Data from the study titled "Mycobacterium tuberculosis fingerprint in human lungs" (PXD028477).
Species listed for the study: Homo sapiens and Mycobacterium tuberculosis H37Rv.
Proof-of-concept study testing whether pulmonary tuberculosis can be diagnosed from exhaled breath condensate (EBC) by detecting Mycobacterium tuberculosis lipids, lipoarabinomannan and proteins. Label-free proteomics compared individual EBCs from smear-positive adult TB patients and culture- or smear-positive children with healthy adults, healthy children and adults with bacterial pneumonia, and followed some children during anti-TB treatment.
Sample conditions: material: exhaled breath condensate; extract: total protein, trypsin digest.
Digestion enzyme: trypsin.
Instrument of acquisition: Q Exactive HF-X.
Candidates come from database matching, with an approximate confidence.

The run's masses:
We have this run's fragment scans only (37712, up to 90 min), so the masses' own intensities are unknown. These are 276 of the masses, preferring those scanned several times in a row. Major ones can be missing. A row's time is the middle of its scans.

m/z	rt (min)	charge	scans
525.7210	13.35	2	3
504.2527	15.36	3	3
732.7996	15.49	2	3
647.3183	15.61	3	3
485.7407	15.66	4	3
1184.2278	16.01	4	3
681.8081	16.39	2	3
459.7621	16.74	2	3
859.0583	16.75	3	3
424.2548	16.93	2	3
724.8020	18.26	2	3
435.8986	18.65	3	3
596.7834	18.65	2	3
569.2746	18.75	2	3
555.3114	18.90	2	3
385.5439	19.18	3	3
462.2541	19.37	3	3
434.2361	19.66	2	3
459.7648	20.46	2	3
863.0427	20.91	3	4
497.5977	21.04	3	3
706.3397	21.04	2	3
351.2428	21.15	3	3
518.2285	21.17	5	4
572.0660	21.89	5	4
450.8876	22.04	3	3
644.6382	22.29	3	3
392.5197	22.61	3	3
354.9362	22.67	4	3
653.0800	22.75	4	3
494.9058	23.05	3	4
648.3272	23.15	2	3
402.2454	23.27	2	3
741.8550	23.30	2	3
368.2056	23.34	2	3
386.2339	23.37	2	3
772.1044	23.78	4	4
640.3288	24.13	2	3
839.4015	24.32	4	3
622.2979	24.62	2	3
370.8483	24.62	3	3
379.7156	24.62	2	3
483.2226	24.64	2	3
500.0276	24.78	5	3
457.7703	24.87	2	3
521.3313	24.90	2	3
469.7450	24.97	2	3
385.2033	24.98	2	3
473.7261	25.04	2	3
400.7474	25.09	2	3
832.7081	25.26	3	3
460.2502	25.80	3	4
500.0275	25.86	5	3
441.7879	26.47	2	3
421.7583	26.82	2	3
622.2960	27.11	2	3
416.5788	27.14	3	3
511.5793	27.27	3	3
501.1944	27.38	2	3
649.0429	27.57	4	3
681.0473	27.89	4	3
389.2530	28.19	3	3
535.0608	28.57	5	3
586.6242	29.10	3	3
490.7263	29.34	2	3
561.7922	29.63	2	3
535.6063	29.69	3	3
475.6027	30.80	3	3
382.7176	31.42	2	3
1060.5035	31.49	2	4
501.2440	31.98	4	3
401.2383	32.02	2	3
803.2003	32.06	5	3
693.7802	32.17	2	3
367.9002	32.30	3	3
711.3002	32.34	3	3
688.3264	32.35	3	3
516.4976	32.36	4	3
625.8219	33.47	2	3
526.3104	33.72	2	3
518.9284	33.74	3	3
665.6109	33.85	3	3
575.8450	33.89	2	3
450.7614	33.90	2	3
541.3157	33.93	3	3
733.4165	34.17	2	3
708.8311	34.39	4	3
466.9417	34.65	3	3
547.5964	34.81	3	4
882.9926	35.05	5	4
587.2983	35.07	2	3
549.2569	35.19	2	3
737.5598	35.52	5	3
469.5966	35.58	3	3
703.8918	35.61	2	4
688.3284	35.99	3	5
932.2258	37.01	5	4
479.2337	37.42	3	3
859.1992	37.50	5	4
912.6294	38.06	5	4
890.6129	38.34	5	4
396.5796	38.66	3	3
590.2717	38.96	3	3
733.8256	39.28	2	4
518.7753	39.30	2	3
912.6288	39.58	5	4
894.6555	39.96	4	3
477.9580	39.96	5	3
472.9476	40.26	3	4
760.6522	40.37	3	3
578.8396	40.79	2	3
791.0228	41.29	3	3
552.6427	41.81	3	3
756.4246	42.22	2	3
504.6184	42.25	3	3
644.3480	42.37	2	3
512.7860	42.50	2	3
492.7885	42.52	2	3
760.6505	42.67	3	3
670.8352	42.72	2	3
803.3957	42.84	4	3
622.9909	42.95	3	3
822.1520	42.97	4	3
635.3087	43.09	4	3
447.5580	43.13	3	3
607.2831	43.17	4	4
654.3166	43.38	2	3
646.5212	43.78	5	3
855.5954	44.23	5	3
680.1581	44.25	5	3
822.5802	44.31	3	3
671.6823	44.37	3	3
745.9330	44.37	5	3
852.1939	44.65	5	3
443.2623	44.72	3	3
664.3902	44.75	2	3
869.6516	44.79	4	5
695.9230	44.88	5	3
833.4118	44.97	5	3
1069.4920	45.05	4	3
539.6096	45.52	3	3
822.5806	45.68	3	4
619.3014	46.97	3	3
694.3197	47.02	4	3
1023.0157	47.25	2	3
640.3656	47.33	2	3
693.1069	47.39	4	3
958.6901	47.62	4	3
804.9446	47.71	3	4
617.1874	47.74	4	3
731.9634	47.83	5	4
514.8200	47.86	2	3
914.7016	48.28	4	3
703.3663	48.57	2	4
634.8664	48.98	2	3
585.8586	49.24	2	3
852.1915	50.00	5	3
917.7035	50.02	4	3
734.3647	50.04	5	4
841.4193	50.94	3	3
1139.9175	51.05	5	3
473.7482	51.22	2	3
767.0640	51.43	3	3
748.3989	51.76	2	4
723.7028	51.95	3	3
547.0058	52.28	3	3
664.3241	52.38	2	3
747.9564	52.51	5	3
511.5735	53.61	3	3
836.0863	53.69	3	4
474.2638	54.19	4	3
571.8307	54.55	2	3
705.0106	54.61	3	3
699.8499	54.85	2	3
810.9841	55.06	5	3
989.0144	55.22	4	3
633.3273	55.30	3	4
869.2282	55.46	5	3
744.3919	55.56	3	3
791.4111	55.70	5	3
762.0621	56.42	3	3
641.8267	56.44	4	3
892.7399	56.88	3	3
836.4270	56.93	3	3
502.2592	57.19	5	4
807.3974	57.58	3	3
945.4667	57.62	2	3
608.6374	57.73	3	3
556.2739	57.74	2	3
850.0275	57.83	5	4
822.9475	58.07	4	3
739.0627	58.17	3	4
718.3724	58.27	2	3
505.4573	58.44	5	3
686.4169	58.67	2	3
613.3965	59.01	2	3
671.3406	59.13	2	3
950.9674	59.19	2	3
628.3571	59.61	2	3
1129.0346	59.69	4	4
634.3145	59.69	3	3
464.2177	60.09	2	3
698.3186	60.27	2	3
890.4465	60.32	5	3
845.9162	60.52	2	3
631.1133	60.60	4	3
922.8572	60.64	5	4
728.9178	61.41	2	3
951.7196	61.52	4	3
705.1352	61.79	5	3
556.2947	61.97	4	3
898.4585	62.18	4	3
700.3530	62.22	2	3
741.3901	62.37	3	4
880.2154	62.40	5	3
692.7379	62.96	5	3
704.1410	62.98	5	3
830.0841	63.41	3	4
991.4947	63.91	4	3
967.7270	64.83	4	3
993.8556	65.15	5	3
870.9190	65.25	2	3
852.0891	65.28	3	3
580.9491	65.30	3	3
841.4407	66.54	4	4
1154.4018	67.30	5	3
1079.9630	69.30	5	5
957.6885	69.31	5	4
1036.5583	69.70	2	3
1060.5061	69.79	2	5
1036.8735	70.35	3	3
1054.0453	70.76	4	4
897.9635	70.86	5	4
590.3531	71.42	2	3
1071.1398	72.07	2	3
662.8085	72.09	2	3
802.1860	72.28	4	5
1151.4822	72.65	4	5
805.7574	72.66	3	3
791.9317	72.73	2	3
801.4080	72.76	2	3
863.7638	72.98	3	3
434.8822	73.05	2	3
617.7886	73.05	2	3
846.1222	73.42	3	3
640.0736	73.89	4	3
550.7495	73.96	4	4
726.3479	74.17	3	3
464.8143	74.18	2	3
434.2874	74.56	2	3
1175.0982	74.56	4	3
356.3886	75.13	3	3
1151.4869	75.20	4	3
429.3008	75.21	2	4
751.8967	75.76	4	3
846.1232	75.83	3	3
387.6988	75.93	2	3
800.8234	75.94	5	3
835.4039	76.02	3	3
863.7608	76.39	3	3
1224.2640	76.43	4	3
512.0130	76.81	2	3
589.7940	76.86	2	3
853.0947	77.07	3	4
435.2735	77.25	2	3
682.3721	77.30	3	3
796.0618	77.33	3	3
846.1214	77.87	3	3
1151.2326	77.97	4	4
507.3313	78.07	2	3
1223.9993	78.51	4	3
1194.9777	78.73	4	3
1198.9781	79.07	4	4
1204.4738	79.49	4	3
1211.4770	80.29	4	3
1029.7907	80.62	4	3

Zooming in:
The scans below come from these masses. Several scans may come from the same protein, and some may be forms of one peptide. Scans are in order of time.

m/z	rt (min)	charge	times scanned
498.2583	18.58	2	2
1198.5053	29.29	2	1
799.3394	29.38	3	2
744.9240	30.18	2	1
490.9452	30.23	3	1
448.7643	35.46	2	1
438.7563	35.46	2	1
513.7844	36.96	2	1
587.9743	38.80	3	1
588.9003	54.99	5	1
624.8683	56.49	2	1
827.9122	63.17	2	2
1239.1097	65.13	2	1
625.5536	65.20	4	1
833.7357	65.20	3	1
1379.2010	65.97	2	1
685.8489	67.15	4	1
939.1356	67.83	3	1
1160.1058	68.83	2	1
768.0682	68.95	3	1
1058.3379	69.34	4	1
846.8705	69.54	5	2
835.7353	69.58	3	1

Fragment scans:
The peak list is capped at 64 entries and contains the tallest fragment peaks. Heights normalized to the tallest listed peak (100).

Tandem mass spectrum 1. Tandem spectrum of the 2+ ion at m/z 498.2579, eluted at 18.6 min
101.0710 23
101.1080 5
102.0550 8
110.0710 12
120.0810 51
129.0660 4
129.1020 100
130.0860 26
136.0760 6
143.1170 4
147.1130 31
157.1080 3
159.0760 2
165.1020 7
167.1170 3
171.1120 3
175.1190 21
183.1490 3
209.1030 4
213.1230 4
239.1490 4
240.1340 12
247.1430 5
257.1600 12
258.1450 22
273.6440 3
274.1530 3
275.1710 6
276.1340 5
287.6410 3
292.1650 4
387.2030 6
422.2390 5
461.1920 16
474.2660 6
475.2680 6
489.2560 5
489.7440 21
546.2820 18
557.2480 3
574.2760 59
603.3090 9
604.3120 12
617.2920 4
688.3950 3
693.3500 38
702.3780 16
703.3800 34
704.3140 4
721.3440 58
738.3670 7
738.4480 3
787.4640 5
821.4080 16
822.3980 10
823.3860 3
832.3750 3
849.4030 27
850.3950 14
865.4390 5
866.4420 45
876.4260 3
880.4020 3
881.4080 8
Sequence: RSC(+57.02)GLFQK
Probability correct: 98%
Peak annotations:
m/z 101.0710: immonium Q
m/z 101.1080: immonium K
m/z 120.0810: immonium F
m/z 129.1020: y_1-H2O
m/z 130.0860: y_1-NH3
m/z 143.1170: internal GL-CO
m/z 147.1130: y_1
m/z 171.1120: internal GL
m/z 257.1600: y_2-H2O
m/z 258.1450: y_2-NH3
m/z 275.1710: y_2
m/z 276.1340: internal FQ
m/z 287.6410: b_5^2
m/z 422.2390: y_3
m/z 461.1920: b_4
m/z 489.2560: parent-H2O^2
m/z 489.7440: parent-NH3^2
m/z 546.2820: a_5
m/z 557.2480: b_5-NH3
m/z 574.2760: b_5
m/z 693.3500: a_6
m/z 704.3140: b_6-NH3
m/z 721.3440: b_6
m/z 821.4080: a_7
m/z 832.3750: b_7-NH3
m/z 849.4030: b_7

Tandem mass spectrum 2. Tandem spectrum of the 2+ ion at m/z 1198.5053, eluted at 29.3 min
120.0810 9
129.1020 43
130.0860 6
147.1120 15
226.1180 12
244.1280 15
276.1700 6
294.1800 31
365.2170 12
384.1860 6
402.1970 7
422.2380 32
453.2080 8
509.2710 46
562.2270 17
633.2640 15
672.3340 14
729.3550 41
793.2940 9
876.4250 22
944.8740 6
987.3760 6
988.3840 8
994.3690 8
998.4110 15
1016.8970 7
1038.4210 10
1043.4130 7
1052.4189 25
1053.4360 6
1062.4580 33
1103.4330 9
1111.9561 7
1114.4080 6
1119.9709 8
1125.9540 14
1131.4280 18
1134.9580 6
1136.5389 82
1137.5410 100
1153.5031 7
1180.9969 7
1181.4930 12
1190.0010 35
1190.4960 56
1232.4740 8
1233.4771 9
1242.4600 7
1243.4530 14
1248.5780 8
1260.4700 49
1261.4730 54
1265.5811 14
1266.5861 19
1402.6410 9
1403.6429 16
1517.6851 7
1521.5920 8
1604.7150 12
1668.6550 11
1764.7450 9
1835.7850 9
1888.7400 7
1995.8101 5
Sequence: GTDKC(+57.02)AC(+57.02)SNHEPYFGYSGAFK
Probability correct: 99%
Peak annotations:
m/z 120.0810: immonium F
m/z 129.1020: y_1-H2O
m/z 130.0860: y_1-NH3
m/z 147.1120: y_1
m/z 244.1280: internal DK
m/z 276.1700: y_2-H2O
m/z 294.1800: y_2
m/z 365.2170: y_3
m/z 384.1860: b_4-H2O
m/z 402.1970: b_4
m/z 422.2380: y_4
m/z 509.2710: y_5
m/z 562.2270: b_5
m/z 633.2640: b_6
m/z 672.3340: y_6
m/z 729.3550: y_7
m/z 793.2940: b_7
m/z 876.4250: y_8
m/z 994.3690: b_9
m/z 1043.4130: b_19-NH3^2
m/z 1053.4360: y_18-NH3^2
m/z 1103.4330: a_10
m/z 1114.4080: b_10-NH3
m/z 1131.4280: b_10
m/z 1136.5389: y_10
m/z 1137.5410: y_10 iso1
m/z 1190.0010: parent-NH3^2
m/z 1190.4960: parent-NH3^2 iso1
m/z 1232.4740: a_11
m/z 1233.4771: a_11 iso1
m/z 1242.4600: b_11-H2O
m/z 1243.4530: b_11-NH3
m/z 1260.4700: b_11
m/z 1261.4730: b_11 iso1
m/z 1265.5811: y_11
m/z 1266.5861: y_11 iso1
m/z 1402.6410: y_12

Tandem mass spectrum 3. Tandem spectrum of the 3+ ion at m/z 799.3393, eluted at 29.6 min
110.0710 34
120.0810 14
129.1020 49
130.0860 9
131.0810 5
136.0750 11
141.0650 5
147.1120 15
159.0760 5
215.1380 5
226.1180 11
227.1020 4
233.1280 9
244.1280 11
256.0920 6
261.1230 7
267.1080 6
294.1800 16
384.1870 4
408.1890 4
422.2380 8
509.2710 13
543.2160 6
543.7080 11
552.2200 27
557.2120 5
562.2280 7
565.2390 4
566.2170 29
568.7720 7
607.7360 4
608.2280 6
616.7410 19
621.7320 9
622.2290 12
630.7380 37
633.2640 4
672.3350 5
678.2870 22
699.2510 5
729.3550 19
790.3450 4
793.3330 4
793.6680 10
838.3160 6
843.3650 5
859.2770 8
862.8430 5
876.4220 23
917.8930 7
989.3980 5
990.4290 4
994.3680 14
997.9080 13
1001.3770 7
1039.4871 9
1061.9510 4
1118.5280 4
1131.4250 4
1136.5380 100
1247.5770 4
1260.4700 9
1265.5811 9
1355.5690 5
The same neutral mass as scan 2, at another charge and at about the same time. Recurring here: that scan's y_2, y_4, y_5, y_6, y_7, y_8, y_10 and y_11.
Sequence: GTDKC(+57.02)AC(+57.02)SNHEPYFGYSGAFK
Probability correct: 99%
Peak annotations:
m/z 110.0710: immonium H
m/z 120.0810: immonium F
m/z 129.1020: y_1-H2O
m/z 130.0860: y_1-NH3
m/z 131.0810: a_2
m/z 136.0750: immonium Y
m/z 141.0650: b_2-H2O
m/z 147.1120: y_1
m/z 159.0760: b_2
m/z 227.1020: internal EP
m/z 233.1280: internal PY-CO
m/z 244.1280: internal DK
m/z 256.0920: b_3-H2O
m/z 261.1230: internal PY
m/z 267.1080: internal HE
m/z 294.1800: y_2
m/z 384.1870: b_4-H2O
m/z 408.1890: internal PYF
m/z 422.2380: y_4
m/z 509.2710: y_5
m/z 557.2120: b_10-H2O^2
m/z 562.2280: b_5
m/z 566.2170: b_10^2
m/z 568.7720: y_10^2
m/z 621.7320: b_11-H2O^2
m/z 622.2290: b_11-NH3^2
m/z 630.7380: b_11^2
m/z 633.2640: b_6
m/z 672.3350: y_6
m/z 729.3550: y_7
m/z 793.3330: parent-H2O^3
m/z 793.6680: parent-NH3^3
m/z 862.8430: b_15^2
m/z 876.4220: y_8
m/z 917.8930: y_16^2
m/z 989.3980: y_17-NH3^2
m/z 994.3680: b_9
m/z 997.9080: y_17^2
m/z 1039.4871: y_9
m/z 1061.9510: y_18^2
m/z 1118.5280: y_10-H2O
m/z 1131.4250: b_10
m/z 1136.5380: y_10
m/z 1247.5770: y_11-H2O
m/z 1260.4700: b_11
m/z 1265.5811: y_11

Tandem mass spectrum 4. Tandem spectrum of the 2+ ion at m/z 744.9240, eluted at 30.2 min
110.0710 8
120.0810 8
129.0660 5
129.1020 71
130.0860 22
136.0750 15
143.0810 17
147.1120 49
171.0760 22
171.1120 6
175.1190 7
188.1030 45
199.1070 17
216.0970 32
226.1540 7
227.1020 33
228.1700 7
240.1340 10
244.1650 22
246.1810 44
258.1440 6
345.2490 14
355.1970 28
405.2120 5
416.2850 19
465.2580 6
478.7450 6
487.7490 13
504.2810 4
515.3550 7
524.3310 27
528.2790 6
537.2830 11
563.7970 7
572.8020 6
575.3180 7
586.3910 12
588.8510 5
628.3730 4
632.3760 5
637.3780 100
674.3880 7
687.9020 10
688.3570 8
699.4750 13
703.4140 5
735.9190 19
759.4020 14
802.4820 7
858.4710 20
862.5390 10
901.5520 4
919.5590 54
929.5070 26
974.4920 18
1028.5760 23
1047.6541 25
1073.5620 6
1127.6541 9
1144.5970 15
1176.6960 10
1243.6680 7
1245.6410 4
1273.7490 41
Sequence: NTPEKGYLAVAVVK
Probability correct: 99%
Peak annotations:
m/z 129.1020: y_1-H2O
m/z 130.0860: y_1-NH3
m/z 136.0750: immonium Y
m/z 147.1120: y_1
m/z 171.1120: internal AV
m/z 188.1030: a_2
m/z 199.1070: internal TP
m/z 216.0970: b_2
m/z 227.1020: internal PE
m/z 228.1700: y_2-H2O
m/z 240.1340: internal EK-H2O
m/z 246.1810: y_2
m/z 258.1440: internal EK
m/z 345.2490: y_3
m/z 355.1970: internal PEK
m/z 405.2120: internal GYLA
m/z 416.2850: y_4
m/z 478.7450: b_9-H2O^2
m/z 487.7490: b_9^2
m/z 515.3550: y_5
m/z 524.3310: y_10^2
m/z 528.2790: b_10-H2O^2
m/z 537.2830: b_10^2
m/z 563.7970: b_11-H2O^2
m/z 572.8020: b_11^2
m/z 586.3910: y_6
m/z 588.8510: y_11^2
m/z 628.3730: y_12-H2O^2
m/z 637.3780: y_12^2
m/z 687.9020: y_13^2
m/z 699.4750: y_7
m/z 735.9190: parent-H2O^2
m/z 862.5390: y_8
m/z 919.5590: y_9
m/z 974.4920: b_9
m/z 1047.6541: y_10
m/z 1073.5620: b_10
m/z 1144.5970: b_11
m/z 1176.6960: y_11
m/z 1243.6680: b_12
m/z 1273.7490: y_12

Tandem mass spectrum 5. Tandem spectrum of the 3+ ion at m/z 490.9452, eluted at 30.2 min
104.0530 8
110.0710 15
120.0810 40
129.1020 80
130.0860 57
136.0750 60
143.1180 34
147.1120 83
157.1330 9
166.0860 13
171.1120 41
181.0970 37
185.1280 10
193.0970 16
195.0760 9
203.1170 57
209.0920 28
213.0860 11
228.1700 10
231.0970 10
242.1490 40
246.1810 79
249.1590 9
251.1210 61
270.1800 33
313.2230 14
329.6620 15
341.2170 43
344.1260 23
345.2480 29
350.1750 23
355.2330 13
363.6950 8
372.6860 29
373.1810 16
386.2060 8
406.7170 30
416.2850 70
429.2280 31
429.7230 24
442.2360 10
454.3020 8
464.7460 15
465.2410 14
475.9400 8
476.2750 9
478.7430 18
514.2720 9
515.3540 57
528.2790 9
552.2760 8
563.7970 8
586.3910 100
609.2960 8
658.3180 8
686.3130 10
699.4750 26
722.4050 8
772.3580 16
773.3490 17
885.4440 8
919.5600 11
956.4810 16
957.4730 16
Against scan 4, this peptide measures about 18.02 Da lighter. Recurring here: scan 4's y_1, y_2, y_3, y_4, y_5, y_6, y_7 and y_9. Moved by the same mass, divided by the ion's charge: that scan's b_9 to 956.4810, b_9^2 to 478.7430, b_10^2 to 528.2790, b_11^2 to 563.7970.
Sequence: NT(-18.01)PEKGYLAVAVVK
Probability correct: 50%
Next best: NTPE(-18.01)KGYLAVAVVK (prob. 35%); another sequence or form (prob. 15%)
Peak annotations (first sequence):
m/z 129.1020: y_1-H2O
m/z 130.0860: y_1-NH3
m/z 136.0750: immonium Y
m/z 143.1180: internal AV-CO
m/z 147.1120: y_1
m/z 157.1330: internal LA-CO
m/z 171.1120: internal AV
m/z 181.0970: internal T(-18.01)P
m/z 185.1280: internal LA
m/z 228.1700: y_2-H2O
m/z 242.1490: internal AVA
m/z 246.1810: y_2
m/z 270.1800: internal VAV
m/z 341.2170: internal AVAV
m/z 345.2480: y_3
m/z 355.2330: internal LAVA
m/z 416.2850: y_4
m/z 478.7430: b_9^2
m/z 515.3540: y_5
m/z 528.2790: b_10^2
m/z 552.2760: b_5
m/z 563.7970: b_11^2
m/z 586.3910: y_6
m/z 609.2960: b_6
m/z 699.4750: y_7
m/z 772.3580: b_7
m/z 885.4440: b_8
m/z 919.5600: y_9
m/z 956.4810: b_9

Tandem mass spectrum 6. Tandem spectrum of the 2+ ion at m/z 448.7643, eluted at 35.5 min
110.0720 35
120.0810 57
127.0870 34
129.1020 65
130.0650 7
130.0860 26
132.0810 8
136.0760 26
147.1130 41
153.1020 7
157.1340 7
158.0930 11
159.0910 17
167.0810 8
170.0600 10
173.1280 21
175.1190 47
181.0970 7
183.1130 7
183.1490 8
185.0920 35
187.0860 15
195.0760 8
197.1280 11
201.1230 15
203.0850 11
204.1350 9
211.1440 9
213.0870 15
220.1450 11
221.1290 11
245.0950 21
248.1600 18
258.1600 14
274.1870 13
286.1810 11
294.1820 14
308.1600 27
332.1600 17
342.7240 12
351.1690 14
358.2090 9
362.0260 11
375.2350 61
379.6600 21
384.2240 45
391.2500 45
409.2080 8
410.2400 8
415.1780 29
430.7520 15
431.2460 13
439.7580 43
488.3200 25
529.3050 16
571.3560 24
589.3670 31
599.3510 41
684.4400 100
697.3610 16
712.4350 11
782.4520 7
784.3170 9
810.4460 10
Sequence: DPLT(-18.01)ITVR
Probability correct: 85%
Next best: another sequence or form (prob. 15%)
Peak annotations:
m/z 158.0930: y_1-NH3
m/z 175.1190: y_1
m/z 185.0920: a_2
m/z 195.0760: b_2-H2O
m/z 213.0870: b_2
m/z 274.1870: y_2
m/z 286.1810: y_5^2
m/z 294.1820: internal PLT(-18.01)
m/z 308.1600: b_3-H2O
m/z 342.7240: y_6^2
m/z 358.2090: y_3-NH3
m/z 375.2350: y_3
m/z 391.2500: y_7^2
m/z 409.2080: b_4
m/z 439.7580: parent-H2O^2
m/z 488.3200: y_4
m/z 571.3560: y_5
m/z 684.4400: y_6

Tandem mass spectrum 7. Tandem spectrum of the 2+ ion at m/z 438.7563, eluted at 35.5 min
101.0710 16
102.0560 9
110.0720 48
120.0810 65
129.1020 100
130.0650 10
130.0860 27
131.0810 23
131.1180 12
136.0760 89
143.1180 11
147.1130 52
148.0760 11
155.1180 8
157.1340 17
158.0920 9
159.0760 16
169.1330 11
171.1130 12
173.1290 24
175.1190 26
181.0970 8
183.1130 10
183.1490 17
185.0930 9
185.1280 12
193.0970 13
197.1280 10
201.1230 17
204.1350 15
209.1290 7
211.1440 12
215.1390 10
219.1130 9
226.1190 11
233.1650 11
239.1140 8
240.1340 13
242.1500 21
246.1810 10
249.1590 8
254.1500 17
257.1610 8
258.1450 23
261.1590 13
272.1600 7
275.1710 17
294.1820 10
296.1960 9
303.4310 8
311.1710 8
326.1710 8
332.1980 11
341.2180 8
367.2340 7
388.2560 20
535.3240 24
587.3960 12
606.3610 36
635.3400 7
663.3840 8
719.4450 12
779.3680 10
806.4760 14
Sequence: unknown

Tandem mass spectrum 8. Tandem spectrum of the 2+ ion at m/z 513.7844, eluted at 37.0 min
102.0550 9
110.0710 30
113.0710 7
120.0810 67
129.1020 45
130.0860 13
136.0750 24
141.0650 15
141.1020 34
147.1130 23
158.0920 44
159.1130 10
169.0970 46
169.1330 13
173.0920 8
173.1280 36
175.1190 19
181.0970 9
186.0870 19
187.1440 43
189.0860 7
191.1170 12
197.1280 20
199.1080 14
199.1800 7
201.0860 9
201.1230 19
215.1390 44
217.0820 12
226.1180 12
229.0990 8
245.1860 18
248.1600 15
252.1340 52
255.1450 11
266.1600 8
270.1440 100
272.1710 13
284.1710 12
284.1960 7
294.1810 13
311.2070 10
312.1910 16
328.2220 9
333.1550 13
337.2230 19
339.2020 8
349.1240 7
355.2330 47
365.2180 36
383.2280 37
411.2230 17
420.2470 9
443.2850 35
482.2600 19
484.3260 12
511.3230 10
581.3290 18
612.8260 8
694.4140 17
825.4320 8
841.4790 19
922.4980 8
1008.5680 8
Sequence: NAFLVAYTK
Probability correct: 99%
Peak annotations:
m/z 120.0810: immonium F
m/z 129.1020: y_1-H2O
m/z 130.0860: y_1-NH3
m/z 136.0750: immonium Y
m/z 147.1130: y_1
m/z 158.0920: a_2
m/z 186.0870: b_2
m/z 248.1600: y_2
m/z 284.1960: internal LVA
m/z 333.1550: b_3
m/z 411.2230: y_3
m/z 482.2600: y_4
m/z 581.3290: y_5
m/z 694.4140: y_6
m/z 841.4790: y_7

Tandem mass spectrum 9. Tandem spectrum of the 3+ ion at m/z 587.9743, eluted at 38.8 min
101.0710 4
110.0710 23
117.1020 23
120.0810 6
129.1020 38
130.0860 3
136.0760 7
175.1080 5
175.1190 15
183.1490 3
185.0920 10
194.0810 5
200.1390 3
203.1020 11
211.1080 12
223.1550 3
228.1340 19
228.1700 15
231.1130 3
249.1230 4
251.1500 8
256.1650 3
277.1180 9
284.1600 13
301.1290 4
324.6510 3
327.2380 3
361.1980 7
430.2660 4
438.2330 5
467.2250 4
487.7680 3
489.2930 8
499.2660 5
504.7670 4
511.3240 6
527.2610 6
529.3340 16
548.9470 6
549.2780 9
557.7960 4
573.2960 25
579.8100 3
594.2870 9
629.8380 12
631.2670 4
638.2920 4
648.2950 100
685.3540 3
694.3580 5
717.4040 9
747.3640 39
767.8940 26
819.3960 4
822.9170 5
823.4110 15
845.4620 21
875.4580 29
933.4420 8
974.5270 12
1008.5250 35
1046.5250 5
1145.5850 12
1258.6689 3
Sequence: VQFELHYQEVKWR
Probability correct: 99%
Protein: Inter-alpha-trypsin inhibitor heavy chain H2 (ITIH2, P19823)
Peak annotations:
m/z 101.0710: immonium Q
m/z 110.0710: immonium H
m/z 120.0810: immonium F
m/z 136.0760: immonium Y
m/z 175.1190: y_1
m/z 200.1390: a_2
m/z 211.1080: b_2-NH3
m/z 228.1340: b_2
m/z 361.1980: y_2
m/z 489.2930: y_3
m/z 504.7670: y_7^2
m/z 527.2610: internal FELH
m/z 573.2960: y_8^2
m/z 629.8380: y_9^2
m/z 685.3540: y_10-H2O^2
m/z 694.3580: y_10^2
m/z 717.4040: y_5
m/z 767.8940: y_11^2
m/z 822.9170: y_12-H2O^2
m/z 823.4110: y_12-NH3^2
m/z 845.4620: y_6
m/z 1008.5250: y_7
m/z 1145.5850: y_8
m/z 1258.6689: y_9

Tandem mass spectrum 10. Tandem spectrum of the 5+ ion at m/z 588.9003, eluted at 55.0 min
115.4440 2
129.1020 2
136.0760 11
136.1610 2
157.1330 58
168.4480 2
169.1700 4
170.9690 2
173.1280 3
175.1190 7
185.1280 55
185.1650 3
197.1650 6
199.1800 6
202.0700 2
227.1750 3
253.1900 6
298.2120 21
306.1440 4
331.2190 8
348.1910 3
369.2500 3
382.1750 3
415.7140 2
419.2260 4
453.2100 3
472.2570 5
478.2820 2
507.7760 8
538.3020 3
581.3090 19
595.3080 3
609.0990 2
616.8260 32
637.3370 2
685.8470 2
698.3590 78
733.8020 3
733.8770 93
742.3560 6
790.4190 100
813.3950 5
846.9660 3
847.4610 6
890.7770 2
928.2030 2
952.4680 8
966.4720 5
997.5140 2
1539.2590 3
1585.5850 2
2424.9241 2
Sequence: EGSQ(+0.98)GSHVYTKALLAYAFALAGNQERR at M+2
Probability correct: 50%
Next best: EGSQGSHVYTKALLAYAFALAGNQERR at M+3 (prob. 40%)
Peak annotations (first sequence):
m/z 136.0760: immonium Y
m/z 157.1330: internal AL-CO
m/z 175.1190: y_1
m/z 185.1280: internal AL
m/z 199.1800: internal LL-CO
m/z 227.1750: internal LL
m/z 298.2120: internal ALL
m/z 306.1440: internal AYA
m/z 331.2190: y_2
m/z 348.1910: internal LAY
m/z 369.2500: internal ALLA
m/z 382.1750: internal YAF
m/z 415.7140: y_7^2
m/z 419.2260: internal LAYA
m/z 453.2100: internal AYAF
m/z 472.2570: y_8^2
m/z 507.7760: y_9^2
m/z 581.3090: y_10^2
m/z 616.8260: y_11^2
m/z 698.3590: y_12^2
m/z 733.8770: y_13^2
m/z 742.3560: y_6-NH3
m/z 790.4190: y_14^2
m/z 813.3950: y_7-NH3
m/z 846.9660: y_15^2
m/z 847.4610: y_15^2 iso1
m/z 997.5140: y_9-NH3

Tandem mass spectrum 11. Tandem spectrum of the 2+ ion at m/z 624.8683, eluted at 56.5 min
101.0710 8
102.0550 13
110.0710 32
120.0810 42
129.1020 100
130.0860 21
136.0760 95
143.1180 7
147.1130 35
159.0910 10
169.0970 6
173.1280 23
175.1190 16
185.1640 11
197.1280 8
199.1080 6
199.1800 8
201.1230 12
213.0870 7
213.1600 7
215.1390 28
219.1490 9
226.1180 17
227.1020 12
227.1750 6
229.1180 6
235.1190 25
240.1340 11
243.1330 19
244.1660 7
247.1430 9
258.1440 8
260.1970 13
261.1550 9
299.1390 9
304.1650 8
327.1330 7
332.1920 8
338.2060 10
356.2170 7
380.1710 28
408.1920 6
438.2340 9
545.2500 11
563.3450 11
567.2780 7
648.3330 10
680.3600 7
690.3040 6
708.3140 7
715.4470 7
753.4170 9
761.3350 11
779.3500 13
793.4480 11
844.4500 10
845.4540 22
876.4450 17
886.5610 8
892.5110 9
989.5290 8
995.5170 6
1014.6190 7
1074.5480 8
Sequence: EILVLLEYQK at M+1
Probability correct: 90%
Peak annotations:
m/z 101.0710: immonium Q
m/z 102.0550: a_1
m/z 129.1020: y_1-H2O
m/z 130.0860: y_1-NH3
m/z 136.0760: immonium Y
m/z 147.1130: y_1
m/z 215.1390: a_2
m/z 243.1330: b_2
m/z 258.1440: y_2-NH3
m/z 338.2060: b_3-H2O
m/z 356.2170: b_3
m/z 438.2340: y_3
m/z 567.2780: y_4
m/z 680.3600: y_5
m/z 793.4480: y_6
m/z 892.5110: y_7

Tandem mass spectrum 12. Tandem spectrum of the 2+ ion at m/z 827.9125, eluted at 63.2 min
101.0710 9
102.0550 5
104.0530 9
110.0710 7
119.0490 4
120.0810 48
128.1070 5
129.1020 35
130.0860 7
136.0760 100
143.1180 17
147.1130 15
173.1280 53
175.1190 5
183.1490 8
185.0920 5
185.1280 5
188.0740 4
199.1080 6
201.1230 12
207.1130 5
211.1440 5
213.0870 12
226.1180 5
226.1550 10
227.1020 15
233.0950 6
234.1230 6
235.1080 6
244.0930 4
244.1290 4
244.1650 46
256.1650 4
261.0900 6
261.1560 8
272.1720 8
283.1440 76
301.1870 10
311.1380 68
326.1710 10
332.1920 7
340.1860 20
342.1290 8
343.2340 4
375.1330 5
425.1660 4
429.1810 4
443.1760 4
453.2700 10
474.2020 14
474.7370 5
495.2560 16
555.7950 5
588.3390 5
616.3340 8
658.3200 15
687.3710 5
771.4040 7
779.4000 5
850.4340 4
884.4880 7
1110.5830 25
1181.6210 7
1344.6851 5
Sequence: YFYAPELLYYANK
Probability correct: 99%
Peak annotations:
m/z 102.0550: immonium E
m/z 120.0810: immonium F
m/z 129.1020: y_1-H2O
m/z 130.0860: y_1-NH3
m/z 136.0760: immonium Y
m/z 147.1130: y_1
m/z 199.1080: internal PE-CO
m/z 207.1130: internal YA-CO
m/z 227.1020: internal PE
m/z 235.1080: internal YA
m/z 244.1290: y_2-NH3
m/z 261.1560: y_2
m/z 283.1440: a_2
m/z 311.1380: b_2
m/z 332.1920: y_3
m/z 340.1860: internal PEL
m/z 453.2700: internal PELL
m/z 474.2020: b_3
m/z 495.2560: y_4
m/z 555.7950: y_9^2
m/z 616.3340: internal PELLY
m/z 658.3200: y_5
m/z 771.4040: y_6
m/z 779.4000: internal PELLYY
m/z 884.4880: y_7
m/z 1110.5830: y_9
m/z 1181.6210: y_10
m/z 1344.6851: y_11

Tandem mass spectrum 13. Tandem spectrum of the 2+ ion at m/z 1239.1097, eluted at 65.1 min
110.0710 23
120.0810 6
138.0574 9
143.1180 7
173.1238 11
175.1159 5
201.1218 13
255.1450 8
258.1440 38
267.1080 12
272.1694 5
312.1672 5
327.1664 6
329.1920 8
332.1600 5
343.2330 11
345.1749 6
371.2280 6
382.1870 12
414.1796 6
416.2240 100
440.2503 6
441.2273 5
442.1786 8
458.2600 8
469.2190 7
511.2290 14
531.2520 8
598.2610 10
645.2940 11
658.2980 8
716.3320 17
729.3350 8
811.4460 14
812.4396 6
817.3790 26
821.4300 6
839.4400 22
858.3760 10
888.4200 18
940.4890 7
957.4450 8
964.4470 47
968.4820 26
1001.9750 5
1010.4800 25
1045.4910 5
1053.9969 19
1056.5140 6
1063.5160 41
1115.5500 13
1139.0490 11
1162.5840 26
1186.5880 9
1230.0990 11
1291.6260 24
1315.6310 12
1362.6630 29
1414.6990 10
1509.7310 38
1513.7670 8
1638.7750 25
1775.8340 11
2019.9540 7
Sequence: SLGISPFHEFAEVVFTANDSGPR
Probability correct: 99%
Peak annotations:
m/z 110.0710: immonium H
m/z 120.0810: immonium F
m/z 175.1159: y_1
m/z 201.1218: b_2
m/z 255.1450: y_2-NH3
m/z 258.1440: b_3
m/z 267.1080: internal HE
m/z 272.1694: y_2
m/z 312.1672: y_3-NH3
m/z 329.1920: y_3
m/z 332.1600: internal SPF
m/z 343.2330: a_4
m/z 371.2280: b_4
m/z 382.1870: internal PFH
m/z 414.1796: internal FHE
m/z 416.2240: y_4
m/z 440.2503: b_5-H2O
m/z 458.2600: b_5
m/z 469.2190: internal SPFH
m/z 511.2290: internal PFHE
m/z 531.2520: y_5
m/z 645.2940: y_6
m/z 658.2980: internal PFHEF
m/z 716.3320: y_7
m/z 729.3350: internal PFHEFA
m/z 811.4460: a_8
m/z 817.3790: y_8
m/z 821.4300: b_8-H2O
m/z 839.4400: b_8
m/z 888.4200: y_16^2
m/z 940.4890: a_9
m/z 964.4470: y_9
m/z 968.4820: b_9
m/z 1001.9750: y_18-NH3^2
m/z 1010.4800: y_18^2
m/z 1053.9969: y_19^2
m/z 1063.5160: y_10
m/z 1115.5500: b_10
m/z 1139.0490: y_21^2
m/z 1162.5840: y_11
m/z 1186.5880: b_11
m/z 1230.0990: parent-H2O^2
m/z 1291.6260: y_12
m/z 1315.6310: b_12
m/z 1362.6630: y_13
m/z 1414.6990: b_13
m/z 1509.7310: y_14
m/z 1513.7670: b_14
m/z 1638.7750: y_15
m/z 1775.8340: y_16
m/z 2019.9540: y_18

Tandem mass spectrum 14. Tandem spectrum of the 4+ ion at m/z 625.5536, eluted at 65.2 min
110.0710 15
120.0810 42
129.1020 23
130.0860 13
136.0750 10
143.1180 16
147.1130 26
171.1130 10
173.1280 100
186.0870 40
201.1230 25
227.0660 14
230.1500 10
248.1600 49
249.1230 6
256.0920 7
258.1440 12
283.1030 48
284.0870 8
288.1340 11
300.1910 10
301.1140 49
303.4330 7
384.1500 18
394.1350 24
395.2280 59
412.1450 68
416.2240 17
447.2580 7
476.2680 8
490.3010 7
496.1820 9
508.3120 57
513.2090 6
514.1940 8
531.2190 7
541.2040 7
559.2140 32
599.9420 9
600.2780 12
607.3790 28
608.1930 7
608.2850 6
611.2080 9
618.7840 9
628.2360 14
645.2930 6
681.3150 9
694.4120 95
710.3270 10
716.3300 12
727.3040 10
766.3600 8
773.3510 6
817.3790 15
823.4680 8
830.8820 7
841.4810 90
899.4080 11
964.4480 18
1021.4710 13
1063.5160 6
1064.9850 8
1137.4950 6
Against scan 13, the neutral mass is about 21.98 Da heavier. The peaks in common include that scan's b_2, b_3, y_4, y_6, y_7, y_8, y_9 and y_10. Moved by the same mass, divided by the ion's charge: that scan's y_16^2 to 899.4080, y_18^2 to 1021.4710, y_19^2 to 1064.9850.
Sequence: SLGISPFHEFAEVVFTANDSGPR + a sodium ion in place of a proton (+21.982 Da) (site open)
Probability correct: 90%
Peak annotations:
m/z 110.0710: immonium H
m/z 120.0810: immonium F
m/z 173.1280: a_2
m/z 201.1230: b_2
m/z 230.1500: a_3
m/z 258.1440: b_3
m/z 301.1140: internal AND
m/z 416.2240: y_4
m/z 447.2580: internal VVFT
m/z 599.9420: y_16^3
m/z 600.2780: y_16^3 iso1
m/z 645.2930: y_6
m/z 681.3150: y_18^3
m/z 710.3270: y_19^3
m/z 716.3300: y_7
m/z 766.3600: y_14^2
m/z 817.3790: y_8
m/z 830.8820: y_15^2
m/z 899.4080: y_16^2
m/z 964.4480: y_9
m/z 1021.4710: y_18^2
m/z 1063.5160: y_10
m/z 1064.9850: y_19^2

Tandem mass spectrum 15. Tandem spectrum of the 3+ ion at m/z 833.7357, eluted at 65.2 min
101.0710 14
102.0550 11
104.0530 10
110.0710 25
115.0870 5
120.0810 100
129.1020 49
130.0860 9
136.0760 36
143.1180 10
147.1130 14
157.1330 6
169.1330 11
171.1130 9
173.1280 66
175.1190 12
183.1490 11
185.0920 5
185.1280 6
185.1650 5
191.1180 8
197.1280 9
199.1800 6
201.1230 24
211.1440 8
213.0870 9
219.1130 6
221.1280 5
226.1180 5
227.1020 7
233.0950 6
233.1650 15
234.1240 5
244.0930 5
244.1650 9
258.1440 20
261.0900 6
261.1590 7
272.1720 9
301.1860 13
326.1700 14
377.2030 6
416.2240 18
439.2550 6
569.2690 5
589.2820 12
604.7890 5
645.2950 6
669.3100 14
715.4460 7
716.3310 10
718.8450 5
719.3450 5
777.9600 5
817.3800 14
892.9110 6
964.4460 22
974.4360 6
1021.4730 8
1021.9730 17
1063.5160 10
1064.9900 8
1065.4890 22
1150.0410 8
Same neutral mass as scan 14, at another charge and at about the same time. A modification may sit on another residue here, which would move the fragments between the two sites. Shared peaks include scan 14's y_4, y_6, y_7, y_8, y_9, y_10, y_18^2 and y_19^2.
Sequence: SLGISPFHEFAEVVFTANDSGPR plus a sodium ion in place of a proton (+21.982 Da), site not determined
Probability correct: 90%
Peak annotations:
m/z 102.0550: immonium E
m/z 110.0710: immonium H
m/z 120.0810: immonium F
m/z 143.1180: internal LG-CO
m/z 171.1130: internal LG
m/z 173.1280: a_2
m/z 175.1190: y_1
m/z 185.0920: internal SP
m/z 191.1180: internal FA-CO
m/z 201.1230: b_2
m/z 219.1130: internal FA
m/z 258.1440: b_3
m/z 272.1720: y_2
m/z 416.2240: y_4
m/z 569.2690: b_10^2
m/z 604.7890: b_11^2
m/z 645.2950: y_6
m/z 669.3100: b_12^2
m/z 716.3310: y_7
m/z 718.8450: b_13^2
m/z 719.3450: b_13^2 iso1
m/z 817.3800: y_8
m/z 964.4460: y_9
m/z 1021.4730: y_18^2
m/z 1021.9730: y_18^2 iso1
m/z 1063.5160: y_10
m/z 1064.9900: y_19^2
m/z 1150.0410: y_21^2

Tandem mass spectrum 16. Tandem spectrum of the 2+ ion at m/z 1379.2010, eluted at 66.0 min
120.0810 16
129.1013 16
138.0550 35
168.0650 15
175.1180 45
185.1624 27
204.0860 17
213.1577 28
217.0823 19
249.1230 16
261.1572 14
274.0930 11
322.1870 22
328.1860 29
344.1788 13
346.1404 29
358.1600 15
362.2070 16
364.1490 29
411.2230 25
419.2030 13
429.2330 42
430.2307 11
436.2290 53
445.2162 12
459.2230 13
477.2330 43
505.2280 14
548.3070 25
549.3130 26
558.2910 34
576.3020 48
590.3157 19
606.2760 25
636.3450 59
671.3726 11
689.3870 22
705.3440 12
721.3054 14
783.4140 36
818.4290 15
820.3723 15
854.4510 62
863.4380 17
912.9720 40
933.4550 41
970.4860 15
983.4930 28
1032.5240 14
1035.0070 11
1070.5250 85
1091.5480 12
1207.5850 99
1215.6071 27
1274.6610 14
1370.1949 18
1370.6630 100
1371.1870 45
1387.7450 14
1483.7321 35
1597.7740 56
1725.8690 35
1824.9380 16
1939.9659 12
Sequence: LVDTFLEDVKNLYHSEAFSINFR
Probability correct: 99%
Peak annotations:
m/z 120.0810: immonium F
m/z 175.1180: y_1
m/z 185.1624: a_2
m/z 213.1577: b_2
m/z 217.0823: internal DT
m/z 249.1230: internal TF
m/z 261.1572: internal FL
m/z 322.1870: y_2
m/z 328.1860: b_3
m/z 346.1404: internal DTF-H2O
m/z 358.1600: internal LED
m/z 362.2070: internal TFL
m/z 364.1490: internal DTF
m/z 411.2230: b_4-H2O
m/z 419.2030: y_3-NH3
m/z 429.2330: b_4
m/z 436.2290: y_3
m/z 477.2330: internal DTFL
m/z 505.2280: internal FLED
m/z 548.3070: a_5
m/z 549.3130: y_4
m/z 558.2910: b_5-H2O
m/z 576.3020: b_5
m/z 636.3450: y_5
m/z 671.3726: b_6-H2O
m/z 689.3870: b_6
m/z 783.4140: y_6
m/z 818.4290: b_7
m/z 854.4510: y_7
m/z 863.4380: y_14^2
m/z 912.9720: y_15^2
m/z 933.4550: b_8
m/z 970.4860: y_16^2
m/z 983.4930: y_8
m/z 1032.5240: b_9
m/z 1035.0070: y_17^2
m/z 1070.5250: y_9
m/z 1091.5480: y_18^2
m/z 1207.5850: y_10
m/z 1215.6071: y_20^2
m/z 1274.6610: b_11
m/z 1370.1949: parent-H2O^2
m/z 1387.7450: b_12
m/z 1483.7321: y_12
m/z 1597.7740: y_13
m/z 1725.8690: y_14
m/z 1824.9380: y_15
m/z 1939.9659: y_16

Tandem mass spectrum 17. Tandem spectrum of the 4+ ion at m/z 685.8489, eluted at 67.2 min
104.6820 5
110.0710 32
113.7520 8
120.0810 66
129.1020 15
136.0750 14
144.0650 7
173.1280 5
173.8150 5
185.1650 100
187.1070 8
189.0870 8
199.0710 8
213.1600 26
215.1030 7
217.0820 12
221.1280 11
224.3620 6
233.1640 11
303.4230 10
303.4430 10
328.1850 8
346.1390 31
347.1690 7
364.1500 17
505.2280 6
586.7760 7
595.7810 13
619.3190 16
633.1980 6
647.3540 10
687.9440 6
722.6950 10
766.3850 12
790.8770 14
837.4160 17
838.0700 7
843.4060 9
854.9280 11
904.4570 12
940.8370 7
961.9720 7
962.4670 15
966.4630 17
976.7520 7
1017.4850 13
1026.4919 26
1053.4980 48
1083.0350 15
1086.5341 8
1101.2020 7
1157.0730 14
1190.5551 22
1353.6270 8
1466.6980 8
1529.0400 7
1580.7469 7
Relative to scan 16, this peptide measures about 17.02 Da lighter. The peaks in common include scan 16's b_2 and b_3. Moved by the same mass: that scan's y_5 to 619.3190, y_6 to 766.3850, y_7 to 837.4160, y_8 to 966.4630, y_9 to 1053.4980.
Sequence: LVDTFLEDVKNLYHSEAFSIN(-17.03)FR
Probability correct: 70%
Next best: another sequence or form (prob. 30%)
Peak annotations:
m/z 110.0710: immonium H
m/z 120.0810: immonium F
m/z 136.0750: immonium Y
m/z 185.1650: a_2
m/z 187.1070: internal VD-CO
m/z 189.0870: internal DT-CO
m/z 199.0710: internal DT-H2O
m/z 213.1600: b_2
m/z 215.1030: internal VD
m/z 217.0820: internal DT
m/z 328.1850: b_3
m/z 346.1390: internal DTF-H2O
m/z 364.1500: internal DTF
m/z 505.2280: internal FLED
m/z 586.7760: y_10-H2O^2
m/z 595.7810: y_10^2
m/z 619.3190: y_5
m/z 766.3850: y_6
m/z 790.8770: y_13^2
m/z 837.4160: y_7
m/z 843.4060: y_21^3
m/z 854.9280: y_14^2
m/z 904.4570: y_15^2
m/z 961.9720: y_16^2
m/z 962.4670: y_16^2 iso1
m/z 966.4630: y_8
m/z 1017.4850: y_17-H2O^2
m/z 1026.4919: y_17^2
m/z 1053.4980: y_9
m/z 1083.0350: y_18^2
m/z 1190.5551: y_10
m/z 1353.6270: y_11
m/z 1466.6980: y_12
m/z 1580.7469: y_13

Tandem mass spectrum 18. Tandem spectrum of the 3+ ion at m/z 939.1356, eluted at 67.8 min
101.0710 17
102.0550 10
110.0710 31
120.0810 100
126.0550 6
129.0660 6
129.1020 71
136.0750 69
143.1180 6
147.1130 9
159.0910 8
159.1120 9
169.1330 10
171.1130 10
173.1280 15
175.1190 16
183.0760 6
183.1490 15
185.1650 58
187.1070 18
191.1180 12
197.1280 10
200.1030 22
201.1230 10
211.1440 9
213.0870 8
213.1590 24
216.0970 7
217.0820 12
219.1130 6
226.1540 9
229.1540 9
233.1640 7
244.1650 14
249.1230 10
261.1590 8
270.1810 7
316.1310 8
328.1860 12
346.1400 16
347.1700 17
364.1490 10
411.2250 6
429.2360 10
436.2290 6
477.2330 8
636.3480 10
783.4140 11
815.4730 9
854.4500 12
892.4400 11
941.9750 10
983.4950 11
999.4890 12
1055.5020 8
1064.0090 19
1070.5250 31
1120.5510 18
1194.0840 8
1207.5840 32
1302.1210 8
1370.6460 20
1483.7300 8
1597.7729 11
Relative to scan 16, the neutral mass is about 58.00 Da heavier. The peaks in common include scan 16's y_5, y_6, y_7, y_8, y_9, y_10, y_12 and y_13. Shifted by that mass, divided by the ion's charge: scan 16's y_14^2 to 892.4400, y_15^2 to 941.9750, y_16^2 to 999.4890, y_17^2 to 1064.0090, y_18^2 to 1120.5510.
Sequence: LVDTFLEDVK(+58.01)NLYHSEAFSINFR
Probability correct: 75%
Next best: another sequence or form (prob. 25%)
Peak annotations:
m/z 102.0550: immonium E
m/z 110.0710: immonium H
m/z 120.0810: immonium F
m/z 136.0750: immonium Y
m/z 173.1280: internal SI-CO
m/z 175.1190: y_1
m/z 185.1650: a_2
m/z 191.1180: internal AF-CO
m/z 201.1230: internal SI
m/z 213.1590: b_2
m/z 217.0820: internal DT
m/z 219.1130: internal AF
m/z 233.1640: internal FL-CO
m/z 249.1230: internal TF
m/z 261.1590: internal FL
m/z 328.1860: b_3
m/z 346.1400: internal DTF-H2O
m/z 364.1490: internal DTF
m/z 411.2250: b_4-H2O
m/z 429.2360: b_4
m/z 436.2290: y_3
m/z 477.2330: internal DTFL
m/z 636.3480: y_5
m/z 783.4140: y_6
m/z 854.4500: y_7
m/z 892.4400: y_14^2
m/z 941.9750: y_15^2
m/z 983.4950: y_8
m/z 999.4890: y_16^2
m/z 1055.5020: y_17-NH3^2
m/z 1064.0090: y_17^2
m/z 1070.5250: y_9
m/z 1120.5510: y_18^2
m/z 1194.0840: y_19^2
m/z 1207.5840: y_10
m/z 1302.1210: y_21^2
m/z 1370.6460: y_11
m/z 1483.7300: y_12
m/z 1597.7729: y_13

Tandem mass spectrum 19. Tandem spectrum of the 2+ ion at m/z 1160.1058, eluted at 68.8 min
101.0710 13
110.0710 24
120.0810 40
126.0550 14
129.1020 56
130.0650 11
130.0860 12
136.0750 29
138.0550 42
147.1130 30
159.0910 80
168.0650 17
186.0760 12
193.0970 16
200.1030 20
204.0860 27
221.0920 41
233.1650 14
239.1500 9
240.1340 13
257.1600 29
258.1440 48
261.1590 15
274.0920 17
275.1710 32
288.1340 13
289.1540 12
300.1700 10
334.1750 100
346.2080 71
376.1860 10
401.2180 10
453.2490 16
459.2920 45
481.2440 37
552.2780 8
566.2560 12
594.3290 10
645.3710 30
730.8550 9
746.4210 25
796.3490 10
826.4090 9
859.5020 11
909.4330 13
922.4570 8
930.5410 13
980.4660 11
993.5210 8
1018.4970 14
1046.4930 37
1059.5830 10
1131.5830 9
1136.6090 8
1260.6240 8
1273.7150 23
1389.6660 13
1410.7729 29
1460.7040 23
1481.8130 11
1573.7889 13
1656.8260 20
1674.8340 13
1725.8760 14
Sequence: GYIFIDEAHITEALTWLAQK
Probability correct: 99%
Peak annotations:
m/z 101.0710: immonium Q
m/z 110.0710: immonium H
m/z 120.0810: immonium F
m/z 129.1020: y_1-H2O
m/z 130.0860: y_1-NH3
m/z 136.0750: immonium Y
m/z 147.1130: y_1
m/z 159.0910: immonium W
m/z 193.0970: a_2
m/z 200.1030: internal AQ
m/z 221.0920: b_2
m/z 233.1650: internal IF-CO
m/z 257.1600: y_2-H2O
m/z 258.1440: y_2-NH3
m/z 261.1590: internal IF
m/z 275.1710: y_2
m/z 288.1340: internal TW
m/z 300.1700: internal WL
m/z 334.1750: b_3
m/z 346.2080: y_3
m/z 376.1860: internal FID
m/z 401.2180: internal LTW
m/z 453.2490: a_4
m/z 459.2920: y_4
m/z 481.2440: b_4
m/z 594.3290: b_5
m/z 645.3710: y_5
m/z 730.8550: b_13^2
m/z 746.4210: y_6
m/z 859.5020: y_7
m/z 909.4330: b_8
m/z 930.5410: y_8
m/z 993.5210: y_17^2
m/z 1018.4970: a_9
m/z 1046.4930: b_9
m/z 1059.5830: y_9
m/z 1131.5830: y_19^2
m/z 1260.6240: b_11
m/z 1273.7150: y_11
m/z 1389.6660: b_12
m/z 1410.7729: y_12
m/z 1460.7040: b_13
m/z 1481.8130: y_13
m/z 1573.7889: b_14
m/z 1656.8260: b_15-H2O
m/z 1674.8340: b_15
m/z 1725.8760: y_15

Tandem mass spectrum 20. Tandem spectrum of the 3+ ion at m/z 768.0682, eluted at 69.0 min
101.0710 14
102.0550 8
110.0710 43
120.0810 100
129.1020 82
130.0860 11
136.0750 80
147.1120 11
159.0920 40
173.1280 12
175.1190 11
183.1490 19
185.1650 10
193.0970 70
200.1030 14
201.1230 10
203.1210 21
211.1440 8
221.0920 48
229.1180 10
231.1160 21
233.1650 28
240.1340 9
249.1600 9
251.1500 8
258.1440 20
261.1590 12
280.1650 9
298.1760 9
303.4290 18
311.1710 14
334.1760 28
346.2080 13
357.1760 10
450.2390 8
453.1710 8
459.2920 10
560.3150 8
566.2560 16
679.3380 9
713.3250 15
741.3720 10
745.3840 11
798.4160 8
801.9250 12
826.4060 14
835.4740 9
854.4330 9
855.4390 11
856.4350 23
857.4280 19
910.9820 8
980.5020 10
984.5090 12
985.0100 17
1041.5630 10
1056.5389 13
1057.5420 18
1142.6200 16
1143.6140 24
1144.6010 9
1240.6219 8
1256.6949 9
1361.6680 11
Sequence: unidentified

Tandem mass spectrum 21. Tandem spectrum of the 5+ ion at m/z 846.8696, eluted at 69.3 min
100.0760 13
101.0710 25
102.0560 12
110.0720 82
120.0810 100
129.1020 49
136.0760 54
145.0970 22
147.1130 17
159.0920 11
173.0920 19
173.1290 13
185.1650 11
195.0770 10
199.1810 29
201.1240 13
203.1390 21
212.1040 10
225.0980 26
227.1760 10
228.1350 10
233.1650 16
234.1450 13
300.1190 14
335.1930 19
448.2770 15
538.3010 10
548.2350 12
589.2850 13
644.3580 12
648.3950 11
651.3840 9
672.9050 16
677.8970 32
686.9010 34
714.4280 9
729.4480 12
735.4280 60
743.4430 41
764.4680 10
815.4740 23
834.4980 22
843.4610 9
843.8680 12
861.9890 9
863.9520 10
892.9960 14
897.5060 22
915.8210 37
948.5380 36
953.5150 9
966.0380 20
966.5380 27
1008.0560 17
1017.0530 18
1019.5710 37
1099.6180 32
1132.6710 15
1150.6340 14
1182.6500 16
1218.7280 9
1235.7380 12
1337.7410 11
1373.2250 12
Sequence: LLSHSLLVTLASHLPSDFTPAVHASLDKFLANVSTVLTSK
Probability correct: 99%
Peak annotations:
m/z 110.0720: immonium H
m/z 120.0810: immonium F
m/z 129.1020: y_1-H2O
m/z 147.1130: y_1
m/z 159.0920: y_3-H2O^2
m/z 173.1290: internal LS-CO
m/z 199.1810: a_2
m/z 201.1240: internal LS
m/z 225.0980: internal SH
m/z 227.1760: b_2
m/z 234.1450: y_2
m/z 300.1190: internal PSD
m/z 335.1930: y_3
m/z 448.2770: y_4
m/z 538.3010: b_5
m/z 548.2350: internal PSDFT
m/z 644.3580: y_18^3
m/z 648.3950: y_6
m/z 651.3840: b_6
m/z 677.8970: b_13-H2O^2
m/z 686.9010: b_13^2
m/z 735.4280: y_7
m/z 743.4430: b_14^2
m/z 764.4680: b_7
m/z 834.4980: y_8
m/z 843.4610: parent-NH3^5
m/z 861.9890: y_16^2
m/z 892.9960: b_17^2
m/z 897.5060: y_17^2
m/z 915.8210: y_26^3
m/z 948.5380: y_9
m/z 953.5150: y_27^3
m/z 966.0380: y_18^2
m/z 966.5380: b_18^2
m/z 1008.0560: b_19-H2O^2
m/z 1017.0530: b_19^2
m/z 1019.5710: y_10
m/z 1099.6180: y_21^2
m/z 1132.6710: y_11
m/z 1150.6340: b_22^2
m/z 1235.7380: b_12
m/z 1373.2250: y_26^2

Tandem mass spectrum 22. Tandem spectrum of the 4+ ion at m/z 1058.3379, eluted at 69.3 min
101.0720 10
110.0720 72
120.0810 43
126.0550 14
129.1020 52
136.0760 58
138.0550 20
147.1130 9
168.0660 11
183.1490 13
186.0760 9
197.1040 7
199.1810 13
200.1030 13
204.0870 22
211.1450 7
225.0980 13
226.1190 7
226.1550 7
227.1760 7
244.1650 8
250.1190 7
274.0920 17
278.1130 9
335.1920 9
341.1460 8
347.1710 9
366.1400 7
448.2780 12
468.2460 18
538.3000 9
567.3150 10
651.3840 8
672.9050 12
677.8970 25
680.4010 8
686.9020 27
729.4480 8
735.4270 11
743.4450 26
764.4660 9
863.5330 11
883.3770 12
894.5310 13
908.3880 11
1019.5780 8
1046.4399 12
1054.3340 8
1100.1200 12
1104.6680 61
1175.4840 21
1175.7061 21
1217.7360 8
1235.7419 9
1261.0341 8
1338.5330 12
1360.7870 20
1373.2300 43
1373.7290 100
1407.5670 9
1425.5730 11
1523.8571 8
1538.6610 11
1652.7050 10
The same neutral mass as scan 21, at another charge and at about the same time. The peaks in common include that scan's b_13^2, b_14^2, y_1, y_3, y_4, y_7, y_10 and y_26^2.
Sequence: LLSHSLLVTLASHLPSDFTPAVHASLDKFLANVSTVLTSK
Probability correct: 90%
Peak annotations:
m/z 110.0720: immonium H
m/z 120.0810: immonium F
m/z 129.1020: y_1-H2O
m/z 147.1130: y_1
m/z 199.1810: a_2
m/z 227.1760: b_2
m/z 335.1920: y_3
m/z 448.2780: y_4
m/z 538.3000: b_5
m/z 651.3840: b_6
m/z 677.8970: b_13-H2O^2
m/z 686.9020: b_13^2
m/z 735.4270: y_7
m/z 743.4450: b_14^2
m/z 764.4660: b_7
m/z 863.5330: b_8
m/z 1019.5780: y_10
m/z 1217.7360: b_12-H2O
m/z 1235.7419: b_12
m/z 1373.2300: y_26^2
m/z 1373.7290: y_26^2 iso1
Likely co-fragmented peptide: DFADRFMYEYSINYGQAPLTLLVGYTK [z=3] - y_4 468.2460, y_5 567.3150, y_6 680.4010, b_7 883.3770, y_8 894.5310, b_8 1046.4399, y_10 1104.6680, b_9 1175.4840, y_11 1175.7061, y_13 1360.7870, b_11 1425.5730, y_14 1523.8571, b_12 1538.6610, b_13 1652.7050

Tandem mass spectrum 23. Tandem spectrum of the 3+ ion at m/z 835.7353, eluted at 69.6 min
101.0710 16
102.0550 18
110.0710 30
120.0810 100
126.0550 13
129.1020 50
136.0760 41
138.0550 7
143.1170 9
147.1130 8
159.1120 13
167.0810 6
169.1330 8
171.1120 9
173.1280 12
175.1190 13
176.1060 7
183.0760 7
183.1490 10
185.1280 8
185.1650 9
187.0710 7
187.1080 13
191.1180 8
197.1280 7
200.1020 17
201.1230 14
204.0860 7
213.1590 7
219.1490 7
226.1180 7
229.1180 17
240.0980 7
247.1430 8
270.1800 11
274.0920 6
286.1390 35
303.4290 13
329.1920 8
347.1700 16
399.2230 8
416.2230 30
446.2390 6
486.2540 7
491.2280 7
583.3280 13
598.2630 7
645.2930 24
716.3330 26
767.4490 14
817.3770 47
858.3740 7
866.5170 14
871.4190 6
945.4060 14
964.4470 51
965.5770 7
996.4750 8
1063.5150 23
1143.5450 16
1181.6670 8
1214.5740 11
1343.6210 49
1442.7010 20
Sequence: (+27.99)-SLGISPFHEFAEVVFTANDSGPR
Probability correct: 45%
Next best: S(+27.99)LGISPFHEFAEVVFTANDSGPR (prob. 40%); another sequence or form (prob. 15%)
Peak annotations (first sequence):
m/z 102.0550: immonium E
m/z 110.0710: immonium H
m/z 120.0810: immonium F
m/z 143.1170: internal LG-CO
m/z 171.1120: internal LG
m/z 175.1190: y_1
m/z 200.1020: y_4-NH3^2
m/z 201.1230: a_2
m/z 219.1490: internal VF-CO
m/z 229.1180: b_2
m/z 247.1430: internal VF
m/z 286.1390: b_3
m/z 329.1920: y_3
m/z 399.2230: b_4
m/z 416.2230: y_4
m/z 486.2540: b_5
m/z 645.2930: y_6
m/z 716.3330: y_7
m/z 817.3770: y_8
m/z 964.4470: y_9
m/z 996.4750: b_9
m/z 1063.5150: y_10
m/z 1143.5450: b_10
m/z 1214.5740: b_11
m/z 1343.6210: b_12
m/z 1442.7010: b_13

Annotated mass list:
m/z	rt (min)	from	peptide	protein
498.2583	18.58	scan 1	RSC(+57.02)GLFQK	-
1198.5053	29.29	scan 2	GTDKC(+57.02)AC(+57.02)SNHEPYFGYSGAFK	-
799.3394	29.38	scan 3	GTDKC(+57.02)AC(+57.02)SNHEPYFGYSGAFK	-
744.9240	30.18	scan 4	NTPEKGYLAVAVVK	-
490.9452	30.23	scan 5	NT(-18.01)PEKGYLAVAVVK (site uncertain)	-
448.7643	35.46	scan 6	DPLT(-18.01)ITVR	-
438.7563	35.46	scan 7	unlabelled	-
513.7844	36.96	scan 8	NAFLVAYTK	-
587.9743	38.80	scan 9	VQFELHYQEVKWR	ITIH2
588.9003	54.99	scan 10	EGSQ(+0.98)GSHVYTKALLAYAFALAGNQERR at M+2 (uncertain)	-
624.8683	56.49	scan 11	EILVLLEYQK at M+1	-
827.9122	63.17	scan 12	YFYAPELLYYANK	-
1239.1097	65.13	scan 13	SLGISPFHEFAEVVFTANDSGPR	-
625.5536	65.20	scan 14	SLGISPFHEFAEVVFTANDSGPR and a sodium ion in place of a proton (+21.982 Da), position not fixed by the fragments	-
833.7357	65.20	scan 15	SLGISPFHEFAEVVFTANDSGPR plus a sodium ion in place of a proton (+21.982 Da), site not determined	-
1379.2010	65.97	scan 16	LVDTFLEDVKNLYHSEAFSINFR	-
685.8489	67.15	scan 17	LVDTFLEDVKNLYHSEAFSIN(-17.03)FR (uncertain)	-
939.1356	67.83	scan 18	LVDTFLEDVK(+58.01)NLYHSEAFSINFR (uncertain)	-
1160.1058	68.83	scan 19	GYIFIDEAHITEALTWLAQK	-
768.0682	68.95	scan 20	unlabelled	-
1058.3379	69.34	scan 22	LLSHSLLVTLASHLPSDFTPAVHASLDKFLANVSTVLTSK	-
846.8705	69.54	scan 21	LLSHSLLVTLASHLPSDFTPAVHASLDKFLANVSTVLTSK	-
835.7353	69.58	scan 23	(+27.99)-SLGISPFHEFAEVVFTANDSGPR (site uncertain)	-